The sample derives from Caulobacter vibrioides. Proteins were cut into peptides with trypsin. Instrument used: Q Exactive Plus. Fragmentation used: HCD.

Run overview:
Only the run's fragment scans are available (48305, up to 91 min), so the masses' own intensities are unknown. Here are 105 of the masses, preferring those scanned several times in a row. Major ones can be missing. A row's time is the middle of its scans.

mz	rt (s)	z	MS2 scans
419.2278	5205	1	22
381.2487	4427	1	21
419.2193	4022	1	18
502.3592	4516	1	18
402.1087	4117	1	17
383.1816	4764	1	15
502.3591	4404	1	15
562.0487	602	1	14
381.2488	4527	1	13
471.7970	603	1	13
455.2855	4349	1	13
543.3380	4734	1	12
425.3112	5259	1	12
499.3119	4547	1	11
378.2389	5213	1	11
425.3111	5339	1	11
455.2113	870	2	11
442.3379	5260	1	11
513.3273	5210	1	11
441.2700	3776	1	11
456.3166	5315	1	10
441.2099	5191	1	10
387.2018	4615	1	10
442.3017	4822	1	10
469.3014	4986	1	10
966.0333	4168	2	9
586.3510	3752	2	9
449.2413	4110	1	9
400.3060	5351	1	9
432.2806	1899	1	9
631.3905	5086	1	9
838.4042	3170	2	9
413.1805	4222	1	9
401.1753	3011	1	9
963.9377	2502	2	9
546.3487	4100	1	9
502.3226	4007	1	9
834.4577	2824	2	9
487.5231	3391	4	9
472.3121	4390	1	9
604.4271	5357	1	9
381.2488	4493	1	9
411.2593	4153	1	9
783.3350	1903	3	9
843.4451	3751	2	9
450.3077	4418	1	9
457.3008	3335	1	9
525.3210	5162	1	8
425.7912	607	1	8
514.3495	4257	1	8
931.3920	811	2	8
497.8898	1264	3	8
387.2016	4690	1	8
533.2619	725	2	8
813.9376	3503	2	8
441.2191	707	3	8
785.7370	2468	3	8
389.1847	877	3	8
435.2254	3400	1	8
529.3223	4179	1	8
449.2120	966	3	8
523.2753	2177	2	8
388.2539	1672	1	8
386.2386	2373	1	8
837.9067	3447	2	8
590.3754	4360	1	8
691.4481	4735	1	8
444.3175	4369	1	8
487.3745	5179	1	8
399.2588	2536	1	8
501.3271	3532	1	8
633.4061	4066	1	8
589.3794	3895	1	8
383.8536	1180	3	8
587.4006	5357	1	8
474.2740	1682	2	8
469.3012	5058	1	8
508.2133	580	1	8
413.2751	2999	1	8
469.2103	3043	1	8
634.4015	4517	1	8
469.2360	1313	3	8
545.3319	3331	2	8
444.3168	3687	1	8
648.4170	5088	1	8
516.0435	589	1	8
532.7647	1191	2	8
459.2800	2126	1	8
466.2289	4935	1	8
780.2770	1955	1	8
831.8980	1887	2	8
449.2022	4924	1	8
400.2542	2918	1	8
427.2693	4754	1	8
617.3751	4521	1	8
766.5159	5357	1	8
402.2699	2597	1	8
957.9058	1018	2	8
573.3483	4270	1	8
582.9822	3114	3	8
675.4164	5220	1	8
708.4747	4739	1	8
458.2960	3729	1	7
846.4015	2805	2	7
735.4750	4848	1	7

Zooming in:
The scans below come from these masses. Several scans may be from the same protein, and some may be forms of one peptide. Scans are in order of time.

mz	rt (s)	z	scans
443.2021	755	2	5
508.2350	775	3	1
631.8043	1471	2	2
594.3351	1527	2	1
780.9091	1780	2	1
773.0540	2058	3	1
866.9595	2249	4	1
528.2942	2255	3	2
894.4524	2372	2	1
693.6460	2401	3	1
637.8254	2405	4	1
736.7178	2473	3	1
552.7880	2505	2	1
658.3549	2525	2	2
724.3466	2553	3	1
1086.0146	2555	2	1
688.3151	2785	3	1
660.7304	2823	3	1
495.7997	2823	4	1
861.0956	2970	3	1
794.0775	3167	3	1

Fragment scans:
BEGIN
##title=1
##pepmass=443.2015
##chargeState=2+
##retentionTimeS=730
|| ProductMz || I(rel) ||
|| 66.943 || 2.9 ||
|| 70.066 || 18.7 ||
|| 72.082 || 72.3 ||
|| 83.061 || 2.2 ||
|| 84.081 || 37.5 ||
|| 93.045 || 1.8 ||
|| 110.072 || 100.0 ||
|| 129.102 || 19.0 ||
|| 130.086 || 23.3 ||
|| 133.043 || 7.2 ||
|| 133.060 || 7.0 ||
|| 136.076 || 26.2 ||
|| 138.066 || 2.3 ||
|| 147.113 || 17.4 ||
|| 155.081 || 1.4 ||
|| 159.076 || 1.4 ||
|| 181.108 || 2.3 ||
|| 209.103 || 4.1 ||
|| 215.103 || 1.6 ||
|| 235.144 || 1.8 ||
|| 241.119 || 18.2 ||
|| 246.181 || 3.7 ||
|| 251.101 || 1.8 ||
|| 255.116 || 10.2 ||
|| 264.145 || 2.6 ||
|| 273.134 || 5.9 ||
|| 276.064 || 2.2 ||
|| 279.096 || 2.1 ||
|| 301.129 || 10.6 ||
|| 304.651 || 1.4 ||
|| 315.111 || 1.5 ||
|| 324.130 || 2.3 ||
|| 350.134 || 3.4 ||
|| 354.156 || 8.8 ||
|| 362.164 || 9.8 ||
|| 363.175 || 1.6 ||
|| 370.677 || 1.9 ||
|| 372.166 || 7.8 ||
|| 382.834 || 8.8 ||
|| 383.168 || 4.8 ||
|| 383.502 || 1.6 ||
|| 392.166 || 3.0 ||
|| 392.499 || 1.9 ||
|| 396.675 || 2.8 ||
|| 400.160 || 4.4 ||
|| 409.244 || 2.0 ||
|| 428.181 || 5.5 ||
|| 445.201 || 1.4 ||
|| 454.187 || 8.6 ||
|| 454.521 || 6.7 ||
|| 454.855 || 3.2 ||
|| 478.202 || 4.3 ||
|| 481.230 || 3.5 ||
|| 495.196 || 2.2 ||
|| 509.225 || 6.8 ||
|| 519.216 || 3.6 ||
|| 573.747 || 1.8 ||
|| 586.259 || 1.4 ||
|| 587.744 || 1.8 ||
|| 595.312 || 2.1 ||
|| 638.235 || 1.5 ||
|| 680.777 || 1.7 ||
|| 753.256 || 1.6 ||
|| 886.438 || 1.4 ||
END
Leading candidate: unassigned

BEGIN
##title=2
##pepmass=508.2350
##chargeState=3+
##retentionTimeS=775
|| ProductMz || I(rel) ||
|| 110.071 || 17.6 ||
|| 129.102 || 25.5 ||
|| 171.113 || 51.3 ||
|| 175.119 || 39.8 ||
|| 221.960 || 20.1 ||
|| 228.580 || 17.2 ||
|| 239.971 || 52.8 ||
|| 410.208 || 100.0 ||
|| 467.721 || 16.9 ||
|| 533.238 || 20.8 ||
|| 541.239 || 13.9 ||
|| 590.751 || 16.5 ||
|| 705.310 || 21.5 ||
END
Leading candidate: LGATDMN(+0.98)GTTNRDR, 98%
From: M16 family peptidase (CCNA_02661, A0A0H3CB39)
Peaks accounted for: 410.208 y7++; 171.113 b2; 175.119 y1; 705.310 y13++; 533.238 y9++; 467.721 y8++; 590.751 y10++

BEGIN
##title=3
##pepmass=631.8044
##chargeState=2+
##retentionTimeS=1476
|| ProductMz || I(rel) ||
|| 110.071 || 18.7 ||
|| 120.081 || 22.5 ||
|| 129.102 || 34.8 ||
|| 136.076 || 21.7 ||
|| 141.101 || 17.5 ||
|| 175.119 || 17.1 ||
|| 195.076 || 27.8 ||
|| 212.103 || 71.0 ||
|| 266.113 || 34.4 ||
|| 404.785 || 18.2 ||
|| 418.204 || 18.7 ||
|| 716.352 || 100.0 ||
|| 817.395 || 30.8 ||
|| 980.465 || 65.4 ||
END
Leading candidate: NPAYTPDDLTR, 99%
From: M16 family peptidase (CCNA_02661, A0A0H3CB39)
Peaks accounted for: 716.352 y6; 212.103 b2; 980.465 y8; 266.113 b3-NH3; 817.395 y7; 195.076 b2-NH3; 136.076 Imm-Y; 175.119 y1

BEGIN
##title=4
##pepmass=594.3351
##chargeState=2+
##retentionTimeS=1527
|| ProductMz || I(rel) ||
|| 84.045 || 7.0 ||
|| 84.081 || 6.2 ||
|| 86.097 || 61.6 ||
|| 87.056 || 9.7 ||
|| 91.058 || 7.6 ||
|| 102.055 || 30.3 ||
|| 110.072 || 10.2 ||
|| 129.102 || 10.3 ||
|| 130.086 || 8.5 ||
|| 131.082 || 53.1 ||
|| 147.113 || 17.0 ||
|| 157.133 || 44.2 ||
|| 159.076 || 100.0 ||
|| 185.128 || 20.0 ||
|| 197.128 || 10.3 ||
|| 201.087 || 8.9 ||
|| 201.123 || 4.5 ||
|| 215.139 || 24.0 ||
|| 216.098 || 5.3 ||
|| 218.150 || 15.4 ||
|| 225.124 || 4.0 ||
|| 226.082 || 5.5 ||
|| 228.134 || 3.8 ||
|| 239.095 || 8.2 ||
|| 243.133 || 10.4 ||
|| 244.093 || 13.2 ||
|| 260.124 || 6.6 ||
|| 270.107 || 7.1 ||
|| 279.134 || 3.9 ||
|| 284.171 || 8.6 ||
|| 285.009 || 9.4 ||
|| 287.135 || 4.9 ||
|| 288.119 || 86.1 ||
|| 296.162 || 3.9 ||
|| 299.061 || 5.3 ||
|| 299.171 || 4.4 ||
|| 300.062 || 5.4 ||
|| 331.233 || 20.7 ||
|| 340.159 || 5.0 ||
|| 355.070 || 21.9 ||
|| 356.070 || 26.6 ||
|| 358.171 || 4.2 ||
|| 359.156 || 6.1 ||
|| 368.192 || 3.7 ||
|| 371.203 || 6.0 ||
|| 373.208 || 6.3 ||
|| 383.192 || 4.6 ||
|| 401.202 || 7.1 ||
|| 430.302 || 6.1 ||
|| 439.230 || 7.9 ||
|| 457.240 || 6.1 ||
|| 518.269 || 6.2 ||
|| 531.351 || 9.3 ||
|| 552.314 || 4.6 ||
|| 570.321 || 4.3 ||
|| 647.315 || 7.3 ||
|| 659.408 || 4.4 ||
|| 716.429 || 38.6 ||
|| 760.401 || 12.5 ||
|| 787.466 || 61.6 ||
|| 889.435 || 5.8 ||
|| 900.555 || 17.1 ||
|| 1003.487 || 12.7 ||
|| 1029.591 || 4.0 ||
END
Leading candidate: SAEIAGQTVLAK, 99%
From: ATP-dependent zinc metalloprotease FtsH (ftsH, B8H444)
Peaks accounted for: 159.076 b2; 288.119 b3; 86.097 Imm-L/I; 787.466 y8; 131.082 a2; 157.133 int(IA-CO); 716.429 y7; 102.055 Imm-E; 215.139 int(EI-CO); 331.233 y3; 185.128 int(IA); 900.555 y9; 147.113 y1; 218.150 y2; 243.133 int(EI); 129.102 y1-H2O; 531.351 y5; 201.087 int(AE); 130.086 y1-NH3; 270.107 b3-H2O; 401.202 b4; 84.045 Imm-E-H2O; 260.124 a3; 373.208 a4; 84.081 Imm-K-NH3; 430.302 y4; 287.135 int(GQT); 383.192 b4-H2O; 201.123 y2-NH3; 659.408 y6; 358.171 int(AGQT); 225.124 int(EI-H2O); 1029.591 y10

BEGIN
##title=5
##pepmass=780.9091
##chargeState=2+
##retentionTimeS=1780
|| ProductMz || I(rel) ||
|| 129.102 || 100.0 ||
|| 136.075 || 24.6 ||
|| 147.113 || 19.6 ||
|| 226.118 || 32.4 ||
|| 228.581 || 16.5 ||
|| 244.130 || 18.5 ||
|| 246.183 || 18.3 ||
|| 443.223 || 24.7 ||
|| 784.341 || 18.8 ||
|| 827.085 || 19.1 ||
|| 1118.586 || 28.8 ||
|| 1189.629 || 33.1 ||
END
Leading candidate: GADKAETETLEAVVK, 90%
From: Uncharacterized protein (CCNA_02913, A0A0H3CDE9)
Peaks accounted for: 129.102 y1-H2O; 1189.629 y11; 1118.586 y10; 443.223 b5; 147.113 y1; 784.341 b8-H2O; 244.130 int(DK); 246.183 y2

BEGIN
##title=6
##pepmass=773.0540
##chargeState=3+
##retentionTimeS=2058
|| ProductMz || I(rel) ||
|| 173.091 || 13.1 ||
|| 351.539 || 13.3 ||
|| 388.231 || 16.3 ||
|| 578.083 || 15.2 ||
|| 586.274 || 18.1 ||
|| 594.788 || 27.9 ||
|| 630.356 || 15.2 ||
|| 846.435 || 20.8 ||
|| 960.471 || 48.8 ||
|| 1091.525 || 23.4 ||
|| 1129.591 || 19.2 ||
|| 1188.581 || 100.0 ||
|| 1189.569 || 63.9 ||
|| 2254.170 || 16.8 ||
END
Leading candidate: TADNKTLTVNAPMNSEELVNR, 90%
From: ATP-dependent zinc metalloprotease FtsH (ftsH, B8H444)
Peaks accounted for: 1188.581 y10; 960.471 y8; 594.788 y10++; 1091.525 y9; 846.435 y7; 1129.591 b11; 586.274 y10-NH3++; 388.231 y3; 630.356 y5; 173.091 b2

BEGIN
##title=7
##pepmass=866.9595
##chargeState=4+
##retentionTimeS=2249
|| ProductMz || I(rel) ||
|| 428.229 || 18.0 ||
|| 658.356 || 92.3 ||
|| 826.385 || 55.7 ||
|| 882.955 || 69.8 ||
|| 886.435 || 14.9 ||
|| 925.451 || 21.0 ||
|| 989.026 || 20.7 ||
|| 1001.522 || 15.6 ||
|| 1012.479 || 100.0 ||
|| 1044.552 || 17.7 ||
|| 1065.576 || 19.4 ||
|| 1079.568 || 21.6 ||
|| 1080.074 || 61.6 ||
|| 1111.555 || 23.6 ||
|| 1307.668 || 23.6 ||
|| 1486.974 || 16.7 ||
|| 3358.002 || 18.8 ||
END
Leading candidate: RVGDGSAAATPGTLDRPAAPPKAPVVSVSYMGAAAR, 60%
From: DNA polymerase I (polA, A0A0H3CCK5), if the peptide is right
Peaks accounted for: 1012.479 y10; 882.955 b19++; 826.385 y8; 1307.668 y13; 1111.555 y11; 1079.568 b23++; 925.451 y9; 428.229 b4; 886.435 b10

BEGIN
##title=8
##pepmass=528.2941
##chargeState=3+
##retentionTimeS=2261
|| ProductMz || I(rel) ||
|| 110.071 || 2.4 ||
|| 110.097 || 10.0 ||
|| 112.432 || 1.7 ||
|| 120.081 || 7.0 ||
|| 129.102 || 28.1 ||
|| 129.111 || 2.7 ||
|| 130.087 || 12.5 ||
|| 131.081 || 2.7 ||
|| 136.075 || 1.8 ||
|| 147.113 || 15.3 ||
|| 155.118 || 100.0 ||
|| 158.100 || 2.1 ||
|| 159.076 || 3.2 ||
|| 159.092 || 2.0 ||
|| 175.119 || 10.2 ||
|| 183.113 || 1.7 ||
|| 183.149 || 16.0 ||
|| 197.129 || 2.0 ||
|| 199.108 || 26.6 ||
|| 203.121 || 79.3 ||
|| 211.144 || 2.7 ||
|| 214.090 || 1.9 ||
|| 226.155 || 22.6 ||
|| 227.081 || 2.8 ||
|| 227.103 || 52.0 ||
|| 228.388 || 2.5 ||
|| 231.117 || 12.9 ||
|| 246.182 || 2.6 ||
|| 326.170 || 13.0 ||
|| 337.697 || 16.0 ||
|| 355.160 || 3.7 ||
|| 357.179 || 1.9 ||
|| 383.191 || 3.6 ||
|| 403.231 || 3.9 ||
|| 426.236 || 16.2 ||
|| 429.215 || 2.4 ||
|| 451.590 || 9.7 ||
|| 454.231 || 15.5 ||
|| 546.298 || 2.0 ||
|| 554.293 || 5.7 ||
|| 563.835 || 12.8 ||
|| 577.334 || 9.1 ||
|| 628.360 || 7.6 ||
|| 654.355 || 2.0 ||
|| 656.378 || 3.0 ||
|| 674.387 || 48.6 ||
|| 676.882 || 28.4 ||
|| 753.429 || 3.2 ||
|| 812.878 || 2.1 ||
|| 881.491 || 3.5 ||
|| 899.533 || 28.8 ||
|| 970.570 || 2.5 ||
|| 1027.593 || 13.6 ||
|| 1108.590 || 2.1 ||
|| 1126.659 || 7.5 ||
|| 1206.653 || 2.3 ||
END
Leading candidate: VMPEVGAPKPPSFVK, 99%
From: M16 family peptidase (CCNA_02661, A0A0H3CB39)
Peaks accounted for: 203.121 a2; 227.103 int(PE); 674.387 y6; 899.533 y8; 676.882 y13++; 129.102 y1-H2O; 199.108 int(PE-CO); 226.155 int(PK); 337.697 y6++; 454.231 int(PEVGA); 147.113 y1; 1027.593 y10; 326.170 int(PEV); 231.117 b2; 563.835 y11++; 130.087 y1-NH3; 451.590 y13+++; 577.334 y5; 628.360 y12++; 1126.659 y11; 120.081 Imm-F; 383.191 int(PEVG); 656.378 y6-H2O; 246.182 y2; 970.570 y9; 429.215 int(PPSF); 197.129 y3++; 357.179 int(EVGA)

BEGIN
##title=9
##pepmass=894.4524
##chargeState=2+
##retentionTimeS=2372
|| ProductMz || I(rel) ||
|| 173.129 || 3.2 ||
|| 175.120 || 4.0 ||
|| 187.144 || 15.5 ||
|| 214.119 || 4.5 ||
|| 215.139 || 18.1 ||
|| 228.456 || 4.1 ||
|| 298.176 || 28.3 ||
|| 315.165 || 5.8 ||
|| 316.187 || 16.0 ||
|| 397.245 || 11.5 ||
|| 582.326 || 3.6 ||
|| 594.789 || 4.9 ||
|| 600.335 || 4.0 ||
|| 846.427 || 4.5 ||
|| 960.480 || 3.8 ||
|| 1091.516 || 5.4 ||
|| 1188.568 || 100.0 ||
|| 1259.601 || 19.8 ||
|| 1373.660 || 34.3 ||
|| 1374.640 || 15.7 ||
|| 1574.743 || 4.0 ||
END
Against scan 6, this peptide measures about 529.25 Da lighter. The peaks in common include scan 6's y7, y8, y9, y10 and y10++. Moved by the same mass: that scan's b11 to 600.335 (b6 here).
Leading candidate: TLTVNAPMNSEELVNR, 99%
From: ATP-dependent zinc metalloprotease FtsH (ftsH, B8H444)
Peaks accounted for: 1188.568 y10; 1373.660 y12; 298.176 b3-H2O; 1259.601 y11; 215.139 b2; 316.187 b3; 187.144 a2; 397.245 b4-H2O; 315.165 int(TVN); 1091.516 y9; 594.789 y10++; 214.119 int(VN); 846.427 y7; 175.120 y1; 600.335 b6; 960.480 y8; 582.326 b6-H2O

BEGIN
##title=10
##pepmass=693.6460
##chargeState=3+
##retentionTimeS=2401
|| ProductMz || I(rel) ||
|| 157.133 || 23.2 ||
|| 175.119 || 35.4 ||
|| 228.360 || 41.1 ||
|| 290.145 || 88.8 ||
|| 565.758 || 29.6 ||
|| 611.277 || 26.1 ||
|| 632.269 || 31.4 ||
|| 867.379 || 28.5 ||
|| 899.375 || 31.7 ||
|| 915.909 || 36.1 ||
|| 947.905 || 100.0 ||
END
Leading candidate: IAPGDDFDRAPWVSM(+15.99)DDR, 60%
From: LacI-family transcriptional regulator (CCNA_02132, A0A0H3C9V7), if the peptide is right
Peaks accounted for: 947.905 y16++; 290.145 y2; 915.909 y16-CH4SO++; 175.119 y1; 899.375 y15++; 632.269 y16+++; 867.379 y15-CH4SO++; 157.133 a2

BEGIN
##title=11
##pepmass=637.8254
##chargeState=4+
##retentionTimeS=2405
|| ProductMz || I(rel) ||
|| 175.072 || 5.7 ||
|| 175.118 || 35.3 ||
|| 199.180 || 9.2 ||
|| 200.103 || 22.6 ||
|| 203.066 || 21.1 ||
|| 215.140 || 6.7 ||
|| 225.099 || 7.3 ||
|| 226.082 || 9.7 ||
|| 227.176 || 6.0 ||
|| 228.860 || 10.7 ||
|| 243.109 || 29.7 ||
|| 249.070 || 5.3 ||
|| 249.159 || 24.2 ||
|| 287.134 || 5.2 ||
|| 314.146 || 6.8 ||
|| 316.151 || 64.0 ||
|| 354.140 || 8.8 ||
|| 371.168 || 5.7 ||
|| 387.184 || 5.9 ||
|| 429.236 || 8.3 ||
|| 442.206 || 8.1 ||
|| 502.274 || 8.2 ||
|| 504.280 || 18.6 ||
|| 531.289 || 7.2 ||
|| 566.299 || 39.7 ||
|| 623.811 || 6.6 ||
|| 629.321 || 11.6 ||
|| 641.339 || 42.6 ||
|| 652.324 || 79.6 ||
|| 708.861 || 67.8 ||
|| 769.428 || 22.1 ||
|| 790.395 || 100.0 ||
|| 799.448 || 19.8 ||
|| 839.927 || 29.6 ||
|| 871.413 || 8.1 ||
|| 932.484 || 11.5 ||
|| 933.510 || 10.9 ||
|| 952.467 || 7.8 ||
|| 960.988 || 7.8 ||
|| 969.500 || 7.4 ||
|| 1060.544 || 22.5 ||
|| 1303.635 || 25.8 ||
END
Leading candidate: SDLLAQNQVYLGDAGAYKHSLER, 99%
From: M16 family peptidase (CCNA_02661, A0A0H3CB39)
Peaks accounted for: 790.395 y14++; 652.324 y12++; 708.861 y13++; 316.151 b3; 641.339 y5; 566.299 y10++; 175.118 y1; 243.109 int(QN); 839.927 y15++; 1303.635 y12; 200.103 int(AQ); 1060.544 y9; 769.428 y6; 203.066 b2; 504.280 y4; 932.484 y7; 199.180 int(LL-CO); 429.236 b4; 502.274 y8++; 442.206 int(AQNQ); 960.988 y17++; 952.467 b9-NH3; 969.500 b9; 225.099 int(HS); 314.146 int(AQN); 623.811 y11++; 227.176 int(LL); 175.072 a2; 371.168 int(QNQ); 287.134 y2-NH3

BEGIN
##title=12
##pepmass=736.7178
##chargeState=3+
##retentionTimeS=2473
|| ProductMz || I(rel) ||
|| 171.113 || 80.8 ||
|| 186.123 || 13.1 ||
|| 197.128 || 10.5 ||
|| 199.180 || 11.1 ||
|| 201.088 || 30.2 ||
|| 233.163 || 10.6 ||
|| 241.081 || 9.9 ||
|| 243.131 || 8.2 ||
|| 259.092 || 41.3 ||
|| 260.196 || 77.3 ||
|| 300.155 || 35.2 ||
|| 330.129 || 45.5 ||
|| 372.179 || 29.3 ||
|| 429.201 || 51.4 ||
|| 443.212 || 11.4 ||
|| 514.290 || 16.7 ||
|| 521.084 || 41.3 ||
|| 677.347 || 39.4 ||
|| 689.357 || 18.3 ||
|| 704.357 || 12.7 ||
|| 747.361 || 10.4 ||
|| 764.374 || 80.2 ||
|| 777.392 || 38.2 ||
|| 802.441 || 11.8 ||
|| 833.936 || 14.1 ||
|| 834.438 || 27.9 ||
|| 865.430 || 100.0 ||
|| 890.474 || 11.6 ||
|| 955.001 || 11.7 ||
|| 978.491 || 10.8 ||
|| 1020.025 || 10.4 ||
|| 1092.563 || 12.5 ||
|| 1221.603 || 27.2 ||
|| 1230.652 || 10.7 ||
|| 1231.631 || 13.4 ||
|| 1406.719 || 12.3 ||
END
Leading candidate: VAEEIIFGKENITSGASSDIK, 99%
From: ATP-dependent zinc metalloprotease FtsH (ftsH, B8H444)
Peaks accounted for: 865.430 y9; 171.113 b2; 764.374 y8; 260.196 y2; 429.201 b4; 330.129 int(AEE); 259.092 int(EE); 677.347 y7; 777.392 y15++; 300.155 b3; 201.088 int(AE); 372.179 int(EEI); 834.438 y16++ M+1; 1221.603 y12; 833.936 y16++; 186.123 int(GK); 1092.563 y11; 1406.719 y14; 802.441 b7; 955.001 y18++; 890.474 y17++; 443.212 int(AEEI); 978.491 y10; 1230.652 b11; 747.361 y8-NH3; 241.081 int(EE-H2O)

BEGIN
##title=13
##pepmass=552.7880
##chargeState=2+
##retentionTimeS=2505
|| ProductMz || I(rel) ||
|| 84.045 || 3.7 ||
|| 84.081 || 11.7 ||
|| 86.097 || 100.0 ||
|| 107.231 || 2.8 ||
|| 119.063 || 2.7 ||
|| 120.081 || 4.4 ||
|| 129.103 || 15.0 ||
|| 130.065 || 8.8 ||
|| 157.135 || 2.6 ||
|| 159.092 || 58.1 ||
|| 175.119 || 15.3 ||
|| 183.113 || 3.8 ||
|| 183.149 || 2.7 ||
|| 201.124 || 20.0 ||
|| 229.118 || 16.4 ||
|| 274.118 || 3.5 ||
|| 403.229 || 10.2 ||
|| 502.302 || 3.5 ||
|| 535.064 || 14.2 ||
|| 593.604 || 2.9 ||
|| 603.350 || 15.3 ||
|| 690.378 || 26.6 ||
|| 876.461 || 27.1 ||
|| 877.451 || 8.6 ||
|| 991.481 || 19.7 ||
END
Leading candidate: IDWSTVVER, 99%
From: Glycosyltransferase (CCNA_01065, A0A0H3C5G2)
Peaks accounted for: 86.097 Imm-L/I; 159.092 Imm-W; 876.461 y7; 690.378 y6; 201.124 a2; 991.481 y8; 229.118 b2; 603.350 y5; 175.119 y1; 403.229 y3; 84.045 Imm-E-H2O; 274.118 int(WS); 502.302 y4

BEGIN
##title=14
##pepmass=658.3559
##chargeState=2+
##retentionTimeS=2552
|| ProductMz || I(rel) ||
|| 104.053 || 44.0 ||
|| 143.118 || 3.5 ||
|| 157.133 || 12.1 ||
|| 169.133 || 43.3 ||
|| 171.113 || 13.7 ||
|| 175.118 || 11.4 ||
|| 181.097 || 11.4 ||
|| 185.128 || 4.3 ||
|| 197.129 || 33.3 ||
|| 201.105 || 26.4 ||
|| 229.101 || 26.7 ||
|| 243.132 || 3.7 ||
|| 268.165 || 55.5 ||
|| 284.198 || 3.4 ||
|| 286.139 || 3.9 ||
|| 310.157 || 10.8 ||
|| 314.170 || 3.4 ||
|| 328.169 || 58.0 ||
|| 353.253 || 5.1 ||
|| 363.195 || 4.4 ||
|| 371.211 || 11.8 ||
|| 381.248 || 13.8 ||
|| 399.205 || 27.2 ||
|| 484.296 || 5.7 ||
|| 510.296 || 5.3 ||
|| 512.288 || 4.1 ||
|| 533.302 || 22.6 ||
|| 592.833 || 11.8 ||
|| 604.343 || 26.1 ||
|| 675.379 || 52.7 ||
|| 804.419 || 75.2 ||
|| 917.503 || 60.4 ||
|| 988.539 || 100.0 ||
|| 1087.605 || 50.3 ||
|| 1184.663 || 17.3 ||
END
Leading candidate: MPVALEAAGLSTR, 99%
From: DNA polymerase I (polA, A0A0H3CCK5)
Peaks accounted for: 988.539 y10; 804.419 y8; 917.503 y9; 328.169 b3; 268.165 int(PVA); 675.379 y7; 1087.605 y11; 104.053 Imm-M; 169.133 int(PV-CO); 197.129 int(PV); 399.205 b4; 229.101 b2; 201.105 a2; 604.343 y6; 533.302 y5; 1184.663 y12; 381.248 int(PVAL); 171.113 int(VA); 157.133 int(AL-CO); 592.833 y12++; 371.211 a4; 175.118 y1; 310.157 b3-H2O; 484.296 a5; 363.195 y3; 185.128 int(AL); 512.288 b5; 243.132 int(LE); 143.118 int(VA-CO); 314.170 int(ALE); 284.198 int(VAL)

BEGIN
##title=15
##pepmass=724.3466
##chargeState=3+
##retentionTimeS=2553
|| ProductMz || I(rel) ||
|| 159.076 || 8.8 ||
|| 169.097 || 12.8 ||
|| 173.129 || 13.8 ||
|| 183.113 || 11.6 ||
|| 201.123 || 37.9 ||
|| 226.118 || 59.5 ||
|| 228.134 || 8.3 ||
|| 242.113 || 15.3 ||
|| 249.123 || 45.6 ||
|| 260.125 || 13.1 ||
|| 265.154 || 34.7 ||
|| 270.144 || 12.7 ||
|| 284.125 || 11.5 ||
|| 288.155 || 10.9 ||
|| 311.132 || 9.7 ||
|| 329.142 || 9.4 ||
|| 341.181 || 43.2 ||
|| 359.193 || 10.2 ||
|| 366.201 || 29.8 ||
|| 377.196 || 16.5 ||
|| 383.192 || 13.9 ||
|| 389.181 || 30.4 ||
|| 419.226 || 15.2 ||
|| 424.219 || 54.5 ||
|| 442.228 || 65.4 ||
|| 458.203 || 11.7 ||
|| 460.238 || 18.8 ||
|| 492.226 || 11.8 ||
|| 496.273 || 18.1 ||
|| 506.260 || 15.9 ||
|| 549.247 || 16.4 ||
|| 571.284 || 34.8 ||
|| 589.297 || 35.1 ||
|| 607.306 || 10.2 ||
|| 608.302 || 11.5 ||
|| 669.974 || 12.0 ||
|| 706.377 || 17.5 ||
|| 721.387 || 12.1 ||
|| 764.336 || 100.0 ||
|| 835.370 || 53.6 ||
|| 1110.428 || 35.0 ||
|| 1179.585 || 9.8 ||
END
Leading candidate: LNPQPGEVIIDC(+57.02)AGGTGDMAR, 90%
From: Ubiquinone/menaquinone biosynthesis C-methyltransferase UbiE (ubiE, B8GVY5)
Peaks accounted for: 764.336 y8; 835.370 y9; 1110.428 y11; 496.273 int(PGEVI); 377.196 y3; 549.247 y5; 383.192 int(PGEV); 492.226 y4; 608.302 int(PQPGEV); 284.125 int(PGE); 228.134 b2

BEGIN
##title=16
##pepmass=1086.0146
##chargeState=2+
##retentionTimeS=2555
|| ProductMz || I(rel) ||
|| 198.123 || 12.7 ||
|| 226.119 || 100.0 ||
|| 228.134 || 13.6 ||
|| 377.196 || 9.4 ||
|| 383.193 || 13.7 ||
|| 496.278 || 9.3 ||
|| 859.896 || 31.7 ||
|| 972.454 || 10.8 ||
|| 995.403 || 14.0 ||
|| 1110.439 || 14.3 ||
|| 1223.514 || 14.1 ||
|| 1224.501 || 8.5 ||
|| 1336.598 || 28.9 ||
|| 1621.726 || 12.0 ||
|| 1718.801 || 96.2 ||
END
The same neutral mass as scan 15, at another charge and at about the same time. The peaks in common include scan 15's b2, y3 and y11.
Leading candidate: LNPQPGEVIIDC(+57.02)AGGTGDMAR, 90%
From: Ubiquinone/menaquinone biosynthesis C-methyltransferase UbiE (ubiE, B8GVY5)
Peaks accounted for: 226.119 int(PQ); 859.896 y17++; 1336.598 y13; 1110.439 y11; 1223.514 y12; 995.403 y10; 383.193 int(PGEV); 228.134 b2; 198.123 int(PQ-CO); 1621.726 y16; 972.454 y19++; 377.196 y3; 496.278 int(PGEVI)

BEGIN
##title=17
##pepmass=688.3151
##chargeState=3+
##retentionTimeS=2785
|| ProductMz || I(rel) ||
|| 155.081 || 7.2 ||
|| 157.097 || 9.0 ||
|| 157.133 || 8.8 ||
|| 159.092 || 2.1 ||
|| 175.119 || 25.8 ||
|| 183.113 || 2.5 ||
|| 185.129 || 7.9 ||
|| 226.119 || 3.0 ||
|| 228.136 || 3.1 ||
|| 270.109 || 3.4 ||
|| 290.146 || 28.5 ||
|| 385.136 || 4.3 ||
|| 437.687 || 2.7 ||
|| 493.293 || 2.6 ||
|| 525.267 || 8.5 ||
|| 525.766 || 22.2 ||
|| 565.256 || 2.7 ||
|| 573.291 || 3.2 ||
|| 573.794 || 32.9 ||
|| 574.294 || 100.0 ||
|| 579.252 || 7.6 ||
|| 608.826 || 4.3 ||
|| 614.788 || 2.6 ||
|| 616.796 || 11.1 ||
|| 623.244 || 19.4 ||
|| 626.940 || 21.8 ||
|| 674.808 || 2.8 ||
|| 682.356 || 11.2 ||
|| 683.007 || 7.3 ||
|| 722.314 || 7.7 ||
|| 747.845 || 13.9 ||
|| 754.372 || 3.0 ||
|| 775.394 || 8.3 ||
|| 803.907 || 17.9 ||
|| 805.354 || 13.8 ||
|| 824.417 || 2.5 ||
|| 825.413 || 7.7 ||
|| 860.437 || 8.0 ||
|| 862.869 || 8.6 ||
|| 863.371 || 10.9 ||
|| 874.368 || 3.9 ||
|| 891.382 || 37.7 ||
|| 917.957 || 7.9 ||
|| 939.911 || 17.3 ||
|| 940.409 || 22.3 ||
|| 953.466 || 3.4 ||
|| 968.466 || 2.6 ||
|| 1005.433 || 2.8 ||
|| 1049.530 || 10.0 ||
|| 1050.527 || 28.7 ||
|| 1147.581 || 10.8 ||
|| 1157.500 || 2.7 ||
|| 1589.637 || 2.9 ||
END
Leading candidate: IAPGDDFDRAPWVSMDDR, 99%
From: LacI-family transcriptional regulator (CCNA_02132, A0A0H3C9V7)
Peaks accounted for: 891.382 y15++; 290.146 y2; 175.119 y1; 940.409 y16++ M+1; 626.940 y16+++; 623.244 y5; 939.911 y16++; 747.845 y12++; 805.354 y13++; 616.796 y10++; 863.371 y14++ M+1; 157.133 a2; 862.869 y14++; 185.129 b2; 722.314 y6; 385.136 int(PGDD); 270.109 int(PGD); 226.119 int(APG); 159.092 Imm-W

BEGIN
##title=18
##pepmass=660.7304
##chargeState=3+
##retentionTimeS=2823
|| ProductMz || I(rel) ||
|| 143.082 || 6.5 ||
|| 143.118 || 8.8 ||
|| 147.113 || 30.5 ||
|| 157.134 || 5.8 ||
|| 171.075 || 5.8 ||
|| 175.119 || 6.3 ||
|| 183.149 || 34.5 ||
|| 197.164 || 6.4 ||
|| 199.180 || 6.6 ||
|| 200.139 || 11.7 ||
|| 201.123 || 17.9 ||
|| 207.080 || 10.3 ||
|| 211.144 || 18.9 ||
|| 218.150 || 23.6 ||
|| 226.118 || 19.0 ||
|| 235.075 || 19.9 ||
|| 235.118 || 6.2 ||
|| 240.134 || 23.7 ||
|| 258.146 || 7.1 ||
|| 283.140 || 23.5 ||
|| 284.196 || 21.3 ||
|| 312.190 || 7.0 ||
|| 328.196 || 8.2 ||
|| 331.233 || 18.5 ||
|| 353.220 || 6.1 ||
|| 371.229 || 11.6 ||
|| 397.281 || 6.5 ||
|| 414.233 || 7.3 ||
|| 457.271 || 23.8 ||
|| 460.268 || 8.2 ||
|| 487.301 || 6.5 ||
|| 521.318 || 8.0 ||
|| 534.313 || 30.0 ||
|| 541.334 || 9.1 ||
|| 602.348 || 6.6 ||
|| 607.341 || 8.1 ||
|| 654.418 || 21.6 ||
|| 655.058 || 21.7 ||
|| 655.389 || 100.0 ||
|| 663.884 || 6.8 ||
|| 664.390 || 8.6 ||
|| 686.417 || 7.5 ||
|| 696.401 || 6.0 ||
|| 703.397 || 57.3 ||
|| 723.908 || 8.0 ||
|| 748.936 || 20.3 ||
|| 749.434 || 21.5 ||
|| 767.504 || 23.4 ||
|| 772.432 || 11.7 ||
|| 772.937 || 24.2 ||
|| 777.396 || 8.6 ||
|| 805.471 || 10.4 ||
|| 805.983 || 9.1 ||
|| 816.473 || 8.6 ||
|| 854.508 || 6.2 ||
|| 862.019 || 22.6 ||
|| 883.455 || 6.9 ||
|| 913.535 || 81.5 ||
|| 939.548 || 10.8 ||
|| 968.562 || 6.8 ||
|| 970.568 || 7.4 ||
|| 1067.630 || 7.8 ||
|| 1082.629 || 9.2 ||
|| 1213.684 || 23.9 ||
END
Leading candidate: KELLGIIGDKPITAAELAK, 99%
From: M16 family peptidase (CCNA_02661, A0A0H3CB39)
Peaks accounted for: 913.535 y9; 703.397 y7; 183.149 int(PI-CO); 147.113 y1; 1213.684 y12; 457.271 y9++; 240.134 b2-H2O; 218.150 y2; 767.504 b7; 862.019 y17++; 655.058 p-NH3+++; 654.418 b6; 749.434 y15++ M+1; 284.196 int(LLG); 748.936 y15++; 211.144 int(PI); 331.233 y3; 201.123 y2-NH3; 200.139 y2-H2O; 371.229 b3; 939.548 b9; 805.471 y16++; 541.334 b5; 816.473 y8; 664.390 y13++ M+1; 607.341 y12++; 521.318 y10++; 414.233 int(IGDK); 258.146 b2; 312.190 int(PIT); 663.884 y13++; 602.348 y6; 397.281 int(LLGI); 143.082 int(AA); 353.220 b3-H2O

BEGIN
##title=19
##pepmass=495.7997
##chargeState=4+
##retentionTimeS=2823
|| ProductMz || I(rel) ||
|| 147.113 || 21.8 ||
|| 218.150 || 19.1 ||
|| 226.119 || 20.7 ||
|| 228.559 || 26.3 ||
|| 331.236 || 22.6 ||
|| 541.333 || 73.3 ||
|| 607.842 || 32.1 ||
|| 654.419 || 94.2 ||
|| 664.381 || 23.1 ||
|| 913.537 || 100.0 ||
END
Same neutral mass as scan 18, at another charge and at about the same time. The peaks in common include that scan's b5, b6, y1, y2, y3 and y9.
Leading candidate: KELLGIIGDKPITAAELAK, 90%
From: M16 family peptidase (CCNA_02661, A0A0H3CB39)
Peaks accounted for: 913.537 y9; 654.419 b6; 541.333 b5; 331.236 y3; 147.113 y1; 218.150 y2

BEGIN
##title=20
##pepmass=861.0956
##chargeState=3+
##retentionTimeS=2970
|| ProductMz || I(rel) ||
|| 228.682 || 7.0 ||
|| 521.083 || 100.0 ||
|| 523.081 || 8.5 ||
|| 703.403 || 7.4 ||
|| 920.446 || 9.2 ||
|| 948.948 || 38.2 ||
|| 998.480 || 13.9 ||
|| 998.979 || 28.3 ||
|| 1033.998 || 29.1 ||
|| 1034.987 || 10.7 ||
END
Leading candidate: AGVSSLAVGMMTEGTTNRDNLTLSR, 60%
From: M16 family peptidase (CCNA_02661, A0A0H3CB39), if the peptide is right
Peaks accounted for: 948.948 y17++; 1033.998 y19++; 998.979 y18++ M+1; 998.480 y18++; 920.446 y16++; 703.403 y6

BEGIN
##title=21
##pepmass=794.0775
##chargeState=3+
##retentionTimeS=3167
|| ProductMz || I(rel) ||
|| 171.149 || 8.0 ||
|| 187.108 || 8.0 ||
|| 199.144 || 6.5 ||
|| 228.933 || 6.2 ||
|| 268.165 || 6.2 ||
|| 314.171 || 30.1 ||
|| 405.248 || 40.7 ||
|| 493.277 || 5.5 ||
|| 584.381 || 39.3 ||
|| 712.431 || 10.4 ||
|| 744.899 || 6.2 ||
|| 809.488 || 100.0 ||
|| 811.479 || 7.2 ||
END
Leading candidate: VVDVQALC(+57.02)GDSVDNVPGAPGIGIK, 60%
From: DNA polymerase I (polA, A0A0H3CCK5), if the peptide is right
Peaks accounted for: 809.488 y9; 405.248 y9++; 584.381 y6; 314.171 b3; 712.431 y8; 171.149 a2; 187.108 int(SV); 199.144 b2; 268.165 int(PGI); 493.277 int(PGAPGI)

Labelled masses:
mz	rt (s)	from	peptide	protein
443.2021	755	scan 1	unknown	-
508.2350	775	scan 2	LGATDMN(+0.98)GTTNRDR	M16 family peptidase (A0A0H3CB39)
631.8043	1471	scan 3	NPAYTPDDLTR	M16 family peptidase (A0A0H3CB39)
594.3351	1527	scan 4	SAEIAGQTVLAK	ftsH
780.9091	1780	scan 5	GADKAETETLEAVVK	Uncharacterized protein (A0A0H3CDE9)
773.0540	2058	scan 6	TADNKTLTVNAPMNSEELVNR	ftsH
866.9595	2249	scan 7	RVGDGSAAATPGTLDRPAAPPKAPVVSVSYMGAAAR (uncertain)	polA, if the peptide is right
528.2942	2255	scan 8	VMPEVGAPKPPSFVK	M16 family peptidase (A0A0H3CB39)
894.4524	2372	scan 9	TLTVNAPMNSEELVNR	ftsH
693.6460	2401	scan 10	IAPGDDFDRAPWVSM(+15.99)DDR (uncertain)	LacI-family transcriptional regulator (A0A0H3C9V7), if the peptide is right
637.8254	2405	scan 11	SDLLAQNQVYLGDAGAYKHSLER	M16 family peptidase (A0A0H3CB39)
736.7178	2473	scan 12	VAEEIIFGKENITSGASSDIK	ftsH
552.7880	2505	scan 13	IDWSTVVER	Glycosyltransferase (A0A0H3C5G2)
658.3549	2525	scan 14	MPVALEAAGLSTR	polA
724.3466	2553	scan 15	LNPQPGEVIIDC(+57.02)AGGTGDMAR	ubiE
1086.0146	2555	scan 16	LNPQPGEVIIDC(+57.02)AGGTGDMAR	ubiE
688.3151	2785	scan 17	IAPGDDFDRAPWVSMDDR	LacI-family transcriptional regulator (A0A0H3C9V7)
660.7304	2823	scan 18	KELLGIIGDKPITAAELAK	M16 family peptidase (A0A0H3CB39)
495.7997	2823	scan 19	KELLGIIGDKPITAAELAK	M16 family peptidase (A0A0H3CB39)
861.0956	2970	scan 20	AGVSSLAVGMMTEGTTNRDNLTLSR (uncertain)	M16 family peptidase (A0A0H3CB39), if the peptide is right
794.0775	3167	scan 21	VVDVQALC(+57.02)GDSVDNVPGAPGIGIK (uncertain)	polA, if the peptide is right

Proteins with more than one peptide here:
- Scans 2, 3, 8, 11, 18 and 19: 5 peptides of M16 family peptidase (CCNA_02661, A0A0H3CB39). These scans cover residues 129-142, 423-445, 488-502, 609-619 and 820-838 of its 935 residues. Scan 20 may belong here too.
- Scans 4, 6, 9 and 12: 4 peptides of ATP-dependent zinc metalloprotease FtsH (ftsH, B8H444). These scans cover residues 50-82 and 473-493 of its 626 residues.